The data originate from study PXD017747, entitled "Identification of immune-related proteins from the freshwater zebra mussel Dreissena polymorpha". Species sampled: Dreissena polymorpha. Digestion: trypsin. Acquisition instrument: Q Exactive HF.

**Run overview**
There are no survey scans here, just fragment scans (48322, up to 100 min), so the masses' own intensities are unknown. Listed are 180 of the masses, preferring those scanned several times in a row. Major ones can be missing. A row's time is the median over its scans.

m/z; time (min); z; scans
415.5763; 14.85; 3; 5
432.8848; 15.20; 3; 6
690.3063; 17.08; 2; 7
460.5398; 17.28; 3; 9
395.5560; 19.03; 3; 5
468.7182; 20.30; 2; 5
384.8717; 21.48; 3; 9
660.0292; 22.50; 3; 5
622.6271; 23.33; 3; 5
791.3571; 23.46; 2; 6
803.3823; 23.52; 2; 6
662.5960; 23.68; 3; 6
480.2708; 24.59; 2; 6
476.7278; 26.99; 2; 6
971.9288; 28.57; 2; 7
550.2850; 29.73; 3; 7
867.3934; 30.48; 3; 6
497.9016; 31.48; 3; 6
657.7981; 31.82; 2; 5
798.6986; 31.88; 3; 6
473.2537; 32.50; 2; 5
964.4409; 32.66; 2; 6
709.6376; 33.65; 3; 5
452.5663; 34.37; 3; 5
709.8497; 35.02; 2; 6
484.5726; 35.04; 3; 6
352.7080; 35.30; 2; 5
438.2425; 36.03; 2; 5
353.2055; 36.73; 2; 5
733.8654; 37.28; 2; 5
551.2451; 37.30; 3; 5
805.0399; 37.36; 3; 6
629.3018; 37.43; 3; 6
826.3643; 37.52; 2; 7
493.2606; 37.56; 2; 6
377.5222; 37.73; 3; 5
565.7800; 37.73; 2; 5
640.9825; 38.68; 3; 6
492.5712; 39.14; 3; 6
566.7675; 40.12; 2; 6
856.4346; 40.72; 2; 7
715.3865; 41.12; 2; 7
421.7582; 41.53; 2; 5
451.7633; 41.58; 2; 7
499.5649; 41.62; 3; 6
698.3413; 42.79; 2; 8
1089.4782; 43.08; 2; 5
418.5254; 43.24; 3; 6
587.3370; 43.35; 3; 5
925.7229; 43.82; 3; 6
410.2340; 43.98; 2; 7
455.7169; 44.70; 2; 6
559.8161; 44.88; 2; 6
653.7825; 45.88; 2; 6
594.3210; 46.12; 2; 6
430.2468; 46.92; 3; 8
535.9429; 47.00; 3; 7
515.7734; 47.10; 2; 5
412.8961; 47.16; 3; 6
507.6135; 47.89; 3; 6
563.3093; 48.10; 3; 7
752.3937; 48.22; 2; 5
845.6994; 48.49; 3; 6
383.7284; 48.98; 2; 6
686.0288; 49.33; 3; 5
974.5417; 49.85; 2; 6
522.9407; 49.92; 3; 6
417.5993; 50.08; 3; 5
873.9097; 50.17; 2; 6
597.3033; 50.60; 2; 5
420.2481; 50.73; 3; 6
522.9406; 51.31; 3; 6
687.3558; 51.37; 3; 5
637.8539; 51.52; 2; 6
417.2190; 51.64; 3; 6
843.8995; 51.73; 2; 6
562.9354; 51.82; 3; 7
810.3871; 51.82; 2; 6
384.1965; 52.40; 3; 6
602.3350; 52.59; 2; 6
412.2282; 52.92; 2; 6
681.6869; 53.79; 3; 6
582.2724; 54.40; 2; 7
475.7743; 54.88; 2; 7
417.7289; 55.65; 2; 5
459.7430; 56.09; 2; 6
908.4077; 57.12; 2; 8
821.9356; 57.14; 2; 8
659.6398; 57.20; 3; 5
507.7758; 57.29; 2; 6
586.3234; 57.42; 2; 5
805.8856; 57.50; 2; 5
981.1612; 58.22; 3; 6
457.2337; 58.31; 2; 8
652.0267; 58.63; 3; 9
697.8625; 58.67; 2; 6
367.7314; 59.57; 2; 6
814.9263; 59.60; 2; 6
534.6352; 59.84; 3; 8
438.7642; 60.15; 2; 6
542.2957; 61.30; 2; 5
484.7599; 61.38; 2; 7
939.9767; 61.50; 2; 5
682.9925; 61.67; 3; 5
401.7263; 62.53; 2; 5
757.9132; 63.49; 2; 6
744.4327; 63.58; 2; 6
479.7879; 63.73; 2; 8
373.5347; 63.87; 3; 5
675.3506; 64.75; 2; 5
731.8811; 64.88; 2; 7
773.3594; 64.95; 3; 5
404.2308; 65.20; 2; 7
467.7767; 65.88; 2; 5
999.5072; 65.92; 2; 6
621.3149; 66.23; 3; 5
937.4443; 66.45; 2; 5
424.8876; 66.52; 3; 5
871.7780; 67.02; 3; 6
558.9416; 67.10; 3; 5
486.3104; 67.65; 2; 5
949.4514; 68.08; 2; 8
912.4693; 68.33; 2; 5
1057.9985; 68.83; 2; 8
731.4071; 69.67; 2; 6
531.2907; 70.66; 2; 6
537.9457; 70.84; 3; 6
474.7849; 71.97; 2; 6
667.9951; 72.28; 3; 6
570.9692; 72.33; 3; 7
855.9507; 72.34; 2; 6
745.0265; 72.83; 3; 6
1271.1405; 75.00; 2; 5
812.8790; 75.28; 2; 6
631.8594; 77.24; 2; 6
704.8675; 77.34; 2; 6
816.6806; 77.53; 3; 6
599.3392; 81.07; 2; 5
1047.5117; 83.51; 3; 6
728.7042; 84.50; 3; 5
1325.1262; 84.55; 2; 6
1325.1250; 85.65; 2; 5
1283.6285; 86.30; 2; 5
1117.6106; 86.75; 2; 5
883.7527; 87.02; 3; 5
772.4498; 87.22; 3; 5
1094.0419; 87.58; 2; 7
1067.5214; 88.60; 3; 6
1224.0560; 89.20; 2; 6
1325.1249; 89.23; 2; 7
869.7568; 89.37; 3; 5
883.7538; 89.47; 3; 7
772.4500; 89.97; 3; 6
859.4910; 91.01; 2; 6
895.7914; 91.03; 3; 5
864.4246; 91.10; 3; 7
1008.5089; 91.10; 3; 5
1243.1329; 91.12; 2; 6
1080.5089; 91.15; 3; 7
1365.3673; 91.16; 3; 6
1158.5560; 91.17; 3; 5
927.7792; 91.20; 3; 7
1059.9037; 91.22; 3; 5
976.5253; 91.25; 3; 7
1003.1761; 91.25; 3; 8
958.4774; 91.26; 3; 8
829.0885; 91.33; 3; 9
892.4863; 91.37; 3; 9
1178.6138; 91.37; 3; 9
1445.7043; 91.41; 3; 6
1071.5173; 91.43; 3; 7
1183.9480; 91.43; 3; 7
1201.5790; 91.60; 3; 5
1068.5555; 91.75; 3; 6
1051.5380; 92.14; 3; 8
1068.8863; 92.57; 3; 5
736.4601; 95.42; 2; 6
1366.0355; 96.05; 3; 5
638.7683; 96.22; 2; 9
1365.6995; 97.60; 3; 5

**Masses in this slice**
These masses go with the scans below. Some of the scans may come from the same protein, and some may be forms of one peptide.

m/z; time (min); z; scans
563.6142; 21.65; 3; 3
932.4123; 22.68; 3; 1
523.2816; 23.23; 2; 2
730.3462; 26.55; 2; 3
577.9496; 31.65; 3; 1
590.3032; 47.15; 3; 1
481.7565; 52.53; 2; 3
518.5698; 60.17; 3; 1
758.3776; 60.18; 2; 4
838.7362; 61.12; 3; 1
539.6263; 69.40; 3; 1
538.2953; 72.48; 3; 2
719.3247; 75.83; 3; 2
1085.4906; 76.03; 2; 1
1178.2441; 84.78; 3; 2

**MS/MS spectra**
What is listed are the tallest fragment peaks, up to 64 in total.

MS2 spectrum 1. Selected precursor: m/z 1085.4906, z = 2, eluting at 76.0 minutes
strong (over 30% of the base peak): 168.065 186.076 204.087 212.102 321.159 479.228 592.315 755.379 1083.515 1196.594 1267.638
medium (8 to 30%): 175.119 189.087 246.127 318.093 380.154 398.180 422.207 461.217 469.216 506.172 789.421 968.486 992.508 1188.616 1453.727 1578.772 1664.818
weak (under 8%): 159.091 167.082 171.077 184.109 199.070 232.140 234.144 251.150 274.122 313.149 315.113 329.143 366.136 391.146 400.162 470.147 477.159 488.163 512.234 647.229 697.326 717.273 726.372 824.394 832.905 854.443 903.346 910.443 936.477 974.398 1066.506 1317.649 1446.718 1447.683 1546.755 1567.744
Putative IDs:
* TSSDDPNWALDNVYIGTC(pam)K (0.75)
Matched peaks:
- y4+, 479.228
- y6+, 755.379
- y11+, 1267.638
- y5+, 592.315
- y10+, 1196.594
- y2+, 321.159
- y9+, 1083.515
- PN internal, 212.102
- y12+, 1453.727
- y4-H2O+, 461.217
- y8+, 968.486
- y14+, 1664.818
- PNW internal, 398.180
- y3+, 422.207
- b2+, 189.087
- b5+, 506.172
- SDD internal, 318.093
- PNWA internal, 469.216
- b2-H2O+, 171.077
- y13+, 1567.744
- y7+, 854.443
- b7+, 717.273
- PNWALD internal, 697.326
- imm(W), 159.091
- b4+, 391.146
- b9+, 974.398
- y14-NH3++, 824.394
- y14++, 832.905
- b8+, 903.346
- DNV internal, 329.143
- PN-CO internal, 184.109
- b5-H2O+, 488.163

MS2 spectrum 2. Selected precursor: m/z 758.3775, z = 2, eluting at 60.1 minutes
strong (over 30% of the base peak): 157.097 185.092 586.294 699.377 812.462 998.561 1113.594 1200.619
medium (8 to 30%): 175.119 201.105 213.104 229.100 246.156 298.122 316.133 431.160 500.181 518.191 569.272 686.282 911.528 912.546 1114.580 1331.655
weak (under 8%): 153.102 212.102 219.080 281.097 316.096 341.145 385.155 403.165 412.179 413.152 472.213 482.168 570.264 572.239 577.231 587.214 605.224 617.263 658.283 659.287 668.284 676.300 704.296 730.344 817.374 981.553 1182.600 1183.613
Putative IDs:
* SPMSDSVLLPNEAR (0.99)
Matched peaks:
- y5+, 586.294
- y7+, 812.462
- y11+, 1200.619
- y6+, 699.377
- y9+, 998.561
- a2+, 157.097
- b2+, 185.092
- y10+, 1113.594
- y8+, 911.528
- y2+, 246.156
- b3-H2O+, 298.122
- y12+, 1331.655
- b3+, 316.133
- PMSD internal, 431.160
- b5+, 518.191
- y1+, 175.119
- y5-NH3+, 569.272
- PM-CO internal, 201.105
- PM internal, 229.100
- b5-H2O+, 500.181
- b7-H2O+, 686.282
- b4-H2O+, 385.155
- b6+, 605.224
- b4+, 403.165
- a7+, 676.300
- b6-H2O+, 587.214
- b7+, 704.296
- b8+, 817.374
- PMSDSV internal, 617.263
- MS internal, 219.080
- PNE internal, 341.145
- y11-H2O+ isotope, 1183.613
- PN internal, 212.102
- a6+, 577.231
- PNEA internal, 412.179
- y11-H2O+, 1182.600
- y4-NH3+, 472.213

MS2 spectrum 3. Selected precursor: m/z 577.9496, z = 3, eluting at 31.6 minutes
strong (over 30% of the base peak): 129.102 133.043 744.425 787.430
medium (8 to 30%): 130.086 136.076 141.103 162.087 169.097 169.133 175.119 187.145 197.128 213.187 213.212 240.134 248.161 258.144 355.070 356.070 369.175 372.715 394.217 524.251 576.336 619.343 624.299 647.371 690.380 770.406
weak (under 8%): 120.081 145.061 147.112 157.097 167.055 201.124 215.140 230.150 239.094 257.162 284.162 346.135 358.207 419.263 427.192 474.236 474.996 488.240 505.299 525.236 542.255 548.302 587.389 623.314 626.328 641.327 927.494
Putative IDs:
* VGSNSPVSGC(cam)PAAEK(carb)TK (0.90)
Matched peaks:
- a2+, 129.102
- imm(C(cam)), 133.043
- y7+, 787.430
- y7++, 394.217
- y5+, 619.343
- y7-NH3+, 770.406
- PAA internal, 240.134
- PAAE internal, 369.175
- y6+, 690.380
- b6-H2O+, 524.251
- y2+, 248.161
- y1-NH3+, 130.086
- b7-NH3+, 624.299
- SPV internal, 284.162
- y4+, 548.302
- b5-H2O+, 427.192
- b6+, 542.255
- b7-H2O+, 623.314
- b2+, 157.097
- b7+, 641.327
- GSNS internal, 346.135
- y2-H2O+, 230.150
- y8++, 474.236
- y1+, 147.112
- y3+, 419.263
- b6-NH3+, 525.236

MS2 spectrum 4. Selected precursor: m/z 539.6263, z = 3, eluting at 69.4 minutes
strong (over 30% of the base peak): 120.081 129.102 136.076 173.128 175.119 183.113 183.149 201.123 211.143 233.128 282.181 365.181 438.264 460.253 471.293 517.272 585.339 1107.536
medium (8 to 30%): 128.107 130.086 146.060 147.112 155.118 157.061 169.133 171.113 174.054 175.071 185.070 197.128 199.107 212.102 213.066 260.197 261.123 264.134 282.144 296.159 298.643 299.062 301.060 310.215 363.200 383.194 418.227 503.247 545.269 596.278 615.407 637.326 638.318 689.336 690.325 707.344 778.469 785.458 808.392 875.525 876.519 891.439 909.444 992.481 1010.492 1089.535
Putative IDs:
* VTVPLPTTTW(kyn)GPSTR (0.90)
Matched peaks:
- y5+, 517.272
- a2+, 173.128
- b2-H2O+, 183.113
- PL-CO internal, 183.149
- b2+, 201.123
- y4+, 460.253
- y10+, 1107.536
- PL internal, 211.143
- y1+, 175.119
- b3-H2O+, 282.181
- y6+, 707.344
- y10-H2O+, 1089.535
- VP internal, 197.128
- PT internal, 199.107
- PT-CO internal, 171.113
- y8+, 909.444
- y7+, 808.392
- y6-H2O+, 689.336
- y6-NH3+, 690.325
- y9+, 1010.492
- y10-H2O++, 545.269
- VP-CO internal, 169.133
- y8-H2O+, 891.439
- y3+, 363.200
- y9-H2O+, 992.481
- VPL internal, 310.215

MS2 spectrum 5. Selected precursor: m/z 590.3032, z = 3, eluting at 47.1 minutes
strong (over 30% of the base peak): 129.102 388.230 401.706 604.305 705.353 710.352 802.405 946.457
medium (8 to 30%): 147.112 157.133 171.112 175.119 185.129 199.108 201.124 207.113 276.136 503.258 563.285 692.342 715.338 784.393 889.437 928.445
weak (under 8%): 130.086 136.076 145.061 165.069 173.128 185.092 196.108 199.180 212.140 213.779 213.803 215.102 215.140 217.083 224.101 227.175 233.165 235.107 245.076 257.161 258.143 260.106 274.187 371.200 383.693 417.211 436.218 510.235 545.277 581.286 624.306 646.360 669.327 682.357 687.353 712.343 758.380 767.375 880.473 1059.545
Putative IDs:
* M(ox)KSISFIGSPTTDNVR (0.99)
Matched peaks:
- y7+, 802.405
- y6+, 705.353
- y9+, 946.457
- y5+, 604.305
- b6+, 710.352
- y7++, 401.706
- y3+, 388.230
- y1+, 175.119
- IG internal, 171.112
- y9-H2O+, 928.445
- y4+, 503.258
- y8+, 889.437
- b2+, 276.136
- b6-H2O+, 692.342
- PT internal, 199.108
- y7-H2O+, 784.393
- SI internal, 201.124
- b5+, 563.285
- SF-CO internal, 207.113
- SI-CO internal, 173.128
- SP internal, 185.092
- y8-H2O++, 436.218
- IGS internal, 258.143
- b2-CH4SO+, 212.140
- GS internal, 145.061
- SF internal, 235.107
- y2+, 274.187
- y3-NH3+, 371.200
- b6-CH4SO+, 646.360
- y2-NH3+, 257.161
- TD internal, 217.083
- b5-H2O+, 545.277
- y10+, 1059.545
- a6+, 682.357

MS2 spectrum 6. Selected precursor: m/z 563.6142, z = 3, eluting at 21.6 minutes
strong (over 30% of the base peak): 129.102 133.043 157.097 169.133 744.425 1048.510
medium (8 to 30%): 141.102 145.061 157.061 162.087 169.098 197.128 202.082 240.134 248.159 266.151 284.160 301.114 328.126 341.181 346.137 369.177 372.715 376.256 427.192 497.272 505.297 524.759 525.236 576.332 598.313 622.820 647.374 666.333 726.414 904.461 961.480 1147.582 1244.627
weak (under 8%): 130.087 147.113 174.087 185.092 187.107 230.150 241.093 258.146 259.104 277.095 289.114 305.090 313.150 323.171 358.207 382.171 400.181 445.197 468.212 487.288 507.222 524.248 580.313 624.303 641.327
Against scan 3, this peptide measures about 43.01 Da lighter. The peaks in common include that scan's b2+, b7+, y1+ and y2+. Moved by the same mass: that scan's y3+ to 376.256, y4+ to 505.297, y5+ to 576.332, y6+ to 647.374, y7+ to 744.425.
Putative IDs:
* VGSNSPVSGC(cam)PAAEKTK (0.99)
Matched peaks:
- y7+, 744.425
- y10+, 1048.510
- a2+, 129.102
- PV-CO internal, 169.133
- imm(C(cam)), 133.043
- b2+, 157.097
- y7++, 372.715
- y5+, 576.332
- PAA internal, 240.134
- PAAE internal, 369.177
- y3+, 376.256
- y12+, 1244.627
- y6+, 647.374
- y12++, 622.820
- y9+, 961.480
- PA internal, 169.098
- PV internal, 197.128
- SN internal, 202.082
- PAAEK internal, 497.272
- y2+, 248.159
- GS internal, 145.061
- SPV internal, 284.160
- y4+, 505.297
- SPV-H2O internal, 266.151
- PA-CO internal, 141.102
- y7-H2O+, 726.414
- PVSG internal, 341.181
- y11+, 1147.582
- b6-NH3+, 525.236
- y8+, 904.461
- GSNS internal, 346.137
- b5-H2O+, 427.192
- y13++, 666.333
- y10++, 524.759
- y1+, 147.113
- SP internal, 185.092
- b7+, 641.327
- b5+, 445.197
- SNS internal, 289.114
- SGC(cam) internal, 305.090
- b6-H2O+, 524.248
- y2-H2O+, 230.150
- b7-NH3+, 624.303
- VS internal, 187.107
- GSN-H2O internal, 241.093
- y1-NH3+, 130.087
- EK internal, 258.146
- y4-H2O+, 487.288
- GSN internal, 259.104
- SN-CO internal, 174.087

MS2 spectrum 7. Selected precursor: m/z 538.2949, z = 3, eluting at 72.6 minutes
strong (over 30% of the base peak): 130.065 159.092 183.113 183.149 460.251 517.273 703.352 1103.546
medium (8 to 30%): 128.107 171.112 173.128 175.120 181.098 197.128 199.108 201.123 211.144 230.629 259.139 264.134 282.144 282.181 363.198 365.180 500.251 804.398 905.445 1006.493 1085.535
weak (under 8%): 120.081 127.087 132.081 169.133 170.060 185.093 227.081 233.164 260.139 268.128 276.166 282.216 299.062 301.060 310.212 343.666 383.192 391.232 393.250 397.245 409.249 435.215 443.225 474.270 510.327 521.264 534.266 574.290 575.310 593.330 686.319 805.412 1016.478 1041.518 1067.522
Compared with scan 4, the neutral mass is about 3.99 Da lighter. The peaks in common include that scan's b2+, y1+, y3+, y4+ and y5+. Shifted by that mass: scan 4's y6+ to 703.352, y7+ to 804.398, y8+ to 905.445, y9+ to 1006.493, y10+ to 1103.546.
Putative IDs:
* VTVPLPTTTWGPSTR (0.99)
Matched peaks:
- y5+, 517.273
- imm(W), 159.092
- y4+, 460.251
- y6+, 703.352
- b2-H2O+, 183.113
- PL-CO internal, 183.149
- y10+, 1103.546
- a2+, 173.128
- b3-H2O+, 282.181
- b2+, 201.123
- PL internal, 211.144
- y7+, 804.398
- y8+, 905.445
- y1+, 175.120
- y4++, 230.629
- y9+, 1006.493
- y3+, 363.198
- PT internal, 199.108
- PT-H2O internal, 181.098
- y10-H2O+, 1085.535
- PT-CO internal, 171.112
- VP internal, 197.128
- y5++, 259.139
- y6-NH3++, 343.666
- PS internal, 185.093
- y4-NH3+, 443.225
- VP-CO internal, 169.133
- b5+, 510.327
- y2+, 276.166
- y6-NH3+, 686.319
- VPL internal, 310.212
- b4+, 397.245

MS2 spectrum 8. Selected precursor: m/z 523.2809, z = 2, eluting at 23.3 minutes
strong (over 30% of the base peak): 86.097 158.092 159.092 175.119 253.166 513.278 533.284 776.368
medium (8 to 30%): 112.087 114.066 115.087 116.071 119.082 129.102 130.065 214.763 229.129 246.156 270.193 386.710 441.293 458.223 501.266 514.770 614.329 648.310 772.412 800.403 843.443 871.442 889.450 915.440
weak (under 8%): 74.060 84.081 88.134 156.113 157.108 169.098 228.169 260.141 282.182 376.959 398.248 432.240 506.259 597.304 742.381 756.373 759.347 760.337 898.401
Putative IDs:
* LRQDTWAR (0.99)
Matched peaks:
- y1+, 175.119
- y4+, 533.284
- b4+, 513.278
- imm(L/I), 86.097
- y6+, 776.368
- b2-NH3+, 253.166
- imm(W), 159.092
- y1-NH3+, 158.092
- b7+, 871.442
- y5+, 648.310
- b5+, 614.329
- a7+, 843.443
- b6+, 800.403
- b2+, 270.193
- prec-NH3++, 514.770
- y2-NH3+, 229.129
- imm(R-NH3), 112.087
- y7-NH3++, 458.223
- y7-NH3+, 915.440
- y2+, 246.156
- a6+, 772.412
- y6-NH3+, 759.347
- y3+, 432.240
- b5-NH3+, 597.304
- y1-H2O+, 157.108
- b3+, 398.248
- imm(T), 74.060

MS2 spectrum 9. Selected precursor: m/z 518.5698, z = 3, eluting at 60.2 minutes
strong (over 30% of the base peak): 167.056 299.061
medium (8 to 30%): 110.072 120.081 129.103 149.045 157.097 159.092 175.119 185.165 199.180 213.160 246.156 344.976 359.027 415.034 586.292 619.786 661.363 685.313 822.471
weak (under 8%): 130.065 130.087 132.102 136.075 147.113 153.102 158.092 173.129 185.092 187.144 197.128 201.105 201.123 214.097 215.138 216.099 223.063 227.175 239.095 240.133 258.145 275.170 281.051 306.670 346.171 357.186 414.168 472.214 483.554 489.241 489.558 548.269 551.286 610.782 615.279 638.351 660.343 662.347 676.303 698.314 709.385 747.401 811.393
Putative IDs:
* SPMSDSVLLPNEAR, carrying a calcium ion in place of two protons (+37.947 Da) at an undetermined site (0.40)
Matched peaks:
- y5+, 586.292
- y1+, 175.119
- y12++, 685.313
- a2+, 157.097
- y2+, 246.156
- y11++, 619.786
- y4-NH3+, 472.214
- y4+, 489.241
- b2+, 185.092
- y12-H2O++, 676.303
- y3-H2O+, 357.186
- y13+++, 489.558
- y11-H2O++, 610.782
- y1-NH3+, 158.092

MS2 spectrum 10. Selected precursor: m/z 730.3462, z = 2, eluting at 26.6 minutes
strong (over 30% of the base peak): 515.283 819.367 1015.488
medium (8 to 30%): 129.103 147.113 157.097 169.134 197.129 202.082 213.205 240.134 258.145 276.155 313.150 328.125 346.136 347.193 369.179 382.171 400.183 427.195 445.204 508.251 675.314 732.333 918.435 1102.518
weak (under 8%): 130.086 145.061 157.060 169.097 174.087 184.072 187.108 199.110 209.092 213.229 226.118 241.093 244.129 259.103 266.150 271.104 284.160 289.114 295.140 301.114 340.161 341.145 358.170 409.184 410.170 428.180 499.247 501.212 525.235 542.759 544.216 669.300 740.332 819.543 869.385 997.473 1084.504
Relative to scan 6, this peptide measures about 229.14 Da lighter. The peaks in common include scan 6's b2+, b5+ and y1+. Moved by the same mass: that scan's y4+ to 276.155 (y2+ here), y5+ to 347.193 (y3+ here), y7+ to 515.283 (y5+ here), y8+ to 675.314 (y6+ here), y9+ to 732.333 (y7+ here).
Putative IDs:
* VGSNSPVSGC(cam)PAAEK (0.99)
Matched peaks:
- y10+, 1015.488
- y8+, 819.367
- y5+, 515.283
- y7+, 732.333
- SN internal, 202.082
- y9+, 918.435
- y11+, 1102.518
- y3+, 347.193
- b2+, 157.097
- PV-CO internal, 169.134
- y10++, 508.251
- y2-H2O+, 258.145
- PAAE internal, 369.179
- GSNS internal, 346.136
- b5-H2O+, 427.195
- b5+, 445.204
- y6+, 675.314
- y2+, 276.155
- y1+, 147.113
- a2+, 129.103
- PV internal, 197.129
- PAA internal, 240.134
- PVSGC(cam) internal, 501.212
- SPV internal, 284.160
- SNS internal, 289.114
- b3+, 244.129
- GSN internal, 259.103
- SN-H2O internal, 184.072
- b3-H2O+, 226.118
- GSN-H2O internal, 241.093
- b4+, 358.170
- b4-H2O+, 340.161
- b5-NH3+, 428.180
- b4-NH3+, 341.145
- y10-H2O+, 997.473
- SPV-H2O internal, 266.150
- SN-CO internal, 174.087
- y1-NH3+, 130.086
- PA internal, 169.097
- SNS-H2O internal, 271.104
- y10-H2O++, 499.247
- GS internal, 145.061
- VS internal, 187.108
- b6-NH3+, 525.235
- y11-H2O+, 1084.504
- y11-H2O++, 542.759

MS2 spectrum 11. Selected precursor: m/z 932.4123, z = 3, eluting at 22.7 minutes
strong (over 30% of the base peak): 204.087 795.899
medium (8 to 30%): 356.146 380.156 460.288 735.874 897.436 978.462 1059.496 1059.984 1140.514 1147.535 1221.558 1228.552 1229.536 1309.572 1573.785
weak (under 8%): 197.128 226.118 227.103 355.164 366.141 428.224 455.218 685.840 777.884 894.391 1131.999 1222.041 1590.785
Putative IDs: not identified

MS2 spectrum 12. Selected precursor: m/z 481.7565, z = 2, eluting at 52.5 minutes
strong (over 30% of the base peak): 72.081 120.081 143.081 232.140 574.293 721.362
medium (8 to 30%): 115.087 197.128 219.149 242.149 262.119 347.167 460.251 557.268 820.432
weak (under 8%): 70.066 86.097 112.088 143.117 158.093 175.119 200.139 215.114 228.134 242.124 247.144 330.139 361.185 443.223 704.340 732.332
Putative IDs:
* AAVFNLDGR (0.99)
Matched peaks:
- imm(V), 72.081
- y6+, 721.362
- y2+, 232.140
- y5+, 574.293
- b2+, 143.081
- imm(F), 120.081
- a2+, 115.087
- VF-CO internal, 219.149
- b3+, 242.149
- y3+, 347.167
- y7+, 820.432
- y4+, 460.251
- y5-NH3+, 557.268
- FN internal, 262.119
- y1+, 175.119
- VF internal, 247.144
- y1-NH3+, 158.093
- y6-NH3+, 704.340
- imm(L/I), 86.097
- y2-NH3+, 215.114
- NL-CO internal, 200.139
- y3-NH3+, 330.139
- NL internal, 228.134
- imm(R-NH3), 112.088
- y6++, 361.185
- y4-NH3+, 443.223

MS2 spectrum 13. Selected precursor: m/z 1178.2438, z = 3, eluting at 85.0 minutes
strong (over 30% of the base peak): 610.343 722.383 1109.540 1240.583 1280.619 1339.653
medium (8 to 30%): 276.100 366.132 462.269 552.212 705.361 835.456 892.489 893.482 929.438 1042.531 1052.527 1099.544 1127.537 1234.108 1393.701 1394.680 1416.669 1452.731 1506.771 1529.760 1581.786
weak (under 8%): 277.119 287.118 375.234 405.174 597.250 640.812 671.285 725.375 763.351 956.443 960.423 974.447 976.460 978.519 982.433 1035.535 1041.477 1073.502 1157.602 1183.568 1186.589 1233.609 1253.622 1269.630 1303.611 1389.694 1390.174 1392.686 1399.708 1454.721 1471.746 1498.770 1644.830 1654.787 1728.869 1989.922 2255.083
Putative IDs:
* LLTTESM(ox)HIGPGYIM(ox)QFELVMGC(cam)GLPYSSLR (0.99)
Matched peaks:
- y11+, 1240.583
- y6+, 722.383
- y10+, 1109.540
- y12+, 1339.653
- y8+, 892.489
- y9+, 1052.527
- y13+, 1452.731
- y14+, 1581.786
- b14+, 1529.760
- b10+, 1099.544
- b9+, 1042.531
- b8+, 929.438
- y4+, 462.269
- b13+, 1416.669
- M(ox)Q internal, 276.100
- M(ox)QFE internal, 552.212
- y7+, 835.456
- y6-NH3+, 705.361
- b12+, 1253.622
- y15+, 1728.869
- QFE internal, 405.174
- b9-CH4SO+, 978.519
- y3+, 375.234
- b17++, 976.460
- FE internal, 277.119

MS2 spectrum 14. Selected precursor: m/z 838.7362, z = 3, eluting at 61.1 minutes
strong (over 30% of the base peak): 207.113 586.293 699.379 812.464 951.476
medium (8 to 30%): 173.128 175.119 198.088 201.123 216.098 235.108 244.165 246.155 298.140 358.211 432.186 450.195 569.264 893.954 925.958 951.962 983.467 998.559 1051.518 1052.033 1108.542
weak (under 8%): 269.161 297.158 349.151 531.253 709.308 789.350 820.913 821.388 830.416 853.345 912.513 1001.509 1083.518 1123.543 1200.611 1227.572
Relative to scan 2, this peptide measures about 998.45 Da heavier. Recurring here: that scan's y1+, y2+, y5+, y6+, y7+, y9+ and y11+.
Putative IDs:
* SFNTVDYRSPM(ox)SDSVLLPNEAR (0.99)
Matched peaks:
- y5+, 586.293
- a2+, 207.113
- y7+, 812.464
- y6+, 699.379
- y9+, 998.559
- b8+, 983.467
- y16++, 925.958
- b2+, 235.108
- y2+, 246.155
- y1+, 175.119
- y16-CH4SO++, 893.954
- b4-H2O+, 432.186
- NT internal, 216.098
- TV-CO internal, 173.128
- b4+, 450.195
- NT-H2O internal, 198.088
- TV internal, 201.123
- y5-NH3+, 569.264
- y19++, 1083.518
- b3+, 349.151
- b5-H2O+, 531.253
- y11+, 1200.611

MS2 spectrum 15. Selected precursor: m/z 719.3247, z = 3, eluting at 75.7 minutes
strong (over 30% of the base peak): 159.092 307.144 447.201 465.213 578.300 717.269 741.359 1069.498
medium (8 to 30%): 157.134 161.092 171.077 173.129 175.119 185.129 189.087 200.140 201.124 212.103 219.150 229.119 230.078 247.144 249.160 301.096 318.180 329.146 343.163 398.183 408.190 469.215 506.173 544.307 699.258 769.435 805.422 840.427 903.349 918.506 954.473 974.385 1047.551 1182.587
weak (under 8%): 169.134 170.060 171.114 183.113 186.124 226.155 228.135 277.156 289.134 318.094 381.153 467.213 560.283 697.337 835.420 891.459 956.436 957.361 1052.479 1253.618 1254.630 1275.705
Putative IDs:
* TSSDDPNWALDNVYIGTC(cam)K (0.99)
Matched peaks:
- y4+, 465.213
- y6+, 741.359
- imm(W), 159.092
- y5+, 578.300
- y2+, 307.144
- b7+, 717.269
- y4-H2O+, 447.201
- y9+, 1069.498
- b2+, 189.087
- a2+, 161.092
- PN internal, 212.103
- y10+, 1182.587
- b8+, 903.349
- b5+, 506.173
- y8+, 954.473
- y3+, 408.190
- YI-CO internal, 249.160
- b9+, 974.385
- LD internal, 229.119
- PNW internal, 398.183
- LD-CO internal, 201.124
- y7+, 840.427
- DN internal, 230.078
- AL internal, 185.129
- AL-CO internal, 157.134
- DNV internal, 329.146
- b7-H2O+, 699.258
- LDN internal, 343.163
- b2-H2O+, 171.077
- y9-NH3+, 1052.479
- SDD internal, 318.094
- y2-H2O+, 289.134
- y11+ isotope, 1254.630
- y5-H2O+, 560.283
- YI internal, 277.156
- y11+, 1253.618
- IG internal, 171.114
- b9-NH3+, 957.361

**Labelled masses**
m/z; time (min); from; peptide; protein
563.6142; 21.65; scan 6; VGSNSPVSGC(cam)PAAEKTK; Reelin (A0A9D4RW06)
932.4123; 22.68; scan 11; not assigned; -
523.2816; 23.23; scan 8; LRQDTWAR; Reelin (A0A9D4RW06)
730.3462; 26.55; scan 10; VGSNSPVSGC(cam)PAAEK; Reelin (A0A9D4RW06)
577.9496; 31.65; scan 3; VGSNSPVSGC(cam)PAAEK(carb)TK; Reelin (A0A9D4RW06)
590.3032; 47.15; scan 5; M(ox)KSISFIGSPTTDNVR; Reelin (A0A9D4RW06)
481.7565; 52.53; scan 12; AAVFNLDGR; Reelin (A0A9D4RW06)
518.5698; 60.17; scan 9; SPMSDSVLLPNEAR plus a calcium ion in place of two protons (+37.947 Da), site not determined (only a guess); Reelin (A0A9D4RW06), if the peptide is right
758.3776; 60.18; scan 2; SPMSDSVLLPNEAR; Reelin (A0A9D4RW06)
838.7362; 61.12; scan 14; SFNTVDYRSPM(ox)SDSVLLPNEAR; Reelin (A0A9D4RW06)
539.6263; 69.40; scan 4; VTVPLPTTTW(kyn)GPSTR; Reelin (A0A9D4RW06)
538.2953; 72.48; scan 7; VTVPLPTTTWGPSTR; Reelin (A0A9D4RW06)
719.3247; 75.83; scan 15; TSSDDPNWALDNVYIGTC(cam)K; Reelin (A0A9D4RW06)
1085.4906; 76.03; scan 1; TSSDDPNWALDNVYIGTC(pam)K (uncertain); Reelin (A0A9D4RW06), if the peptide is right
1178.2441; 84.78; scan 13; LLTTESM(ox)HIGPGYIM(ox)QFELVMGC(cam)GLPYSSLR; Reelin (A0A9D4RW06)

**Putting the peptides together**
- Scans 2, 3, 4, 5, 6, 7, 8, 10, 12, 13, 14 and 15: 10 peptides of Reelin (DPMN_004902, A0A9D4RW06). These scans cover residues 771-789, 860-868, 890-906, 926-947, 1012-1058, 1107-1121 and 1124-1131 of its 1178 residues. Scans 1 and 9 may belong here too.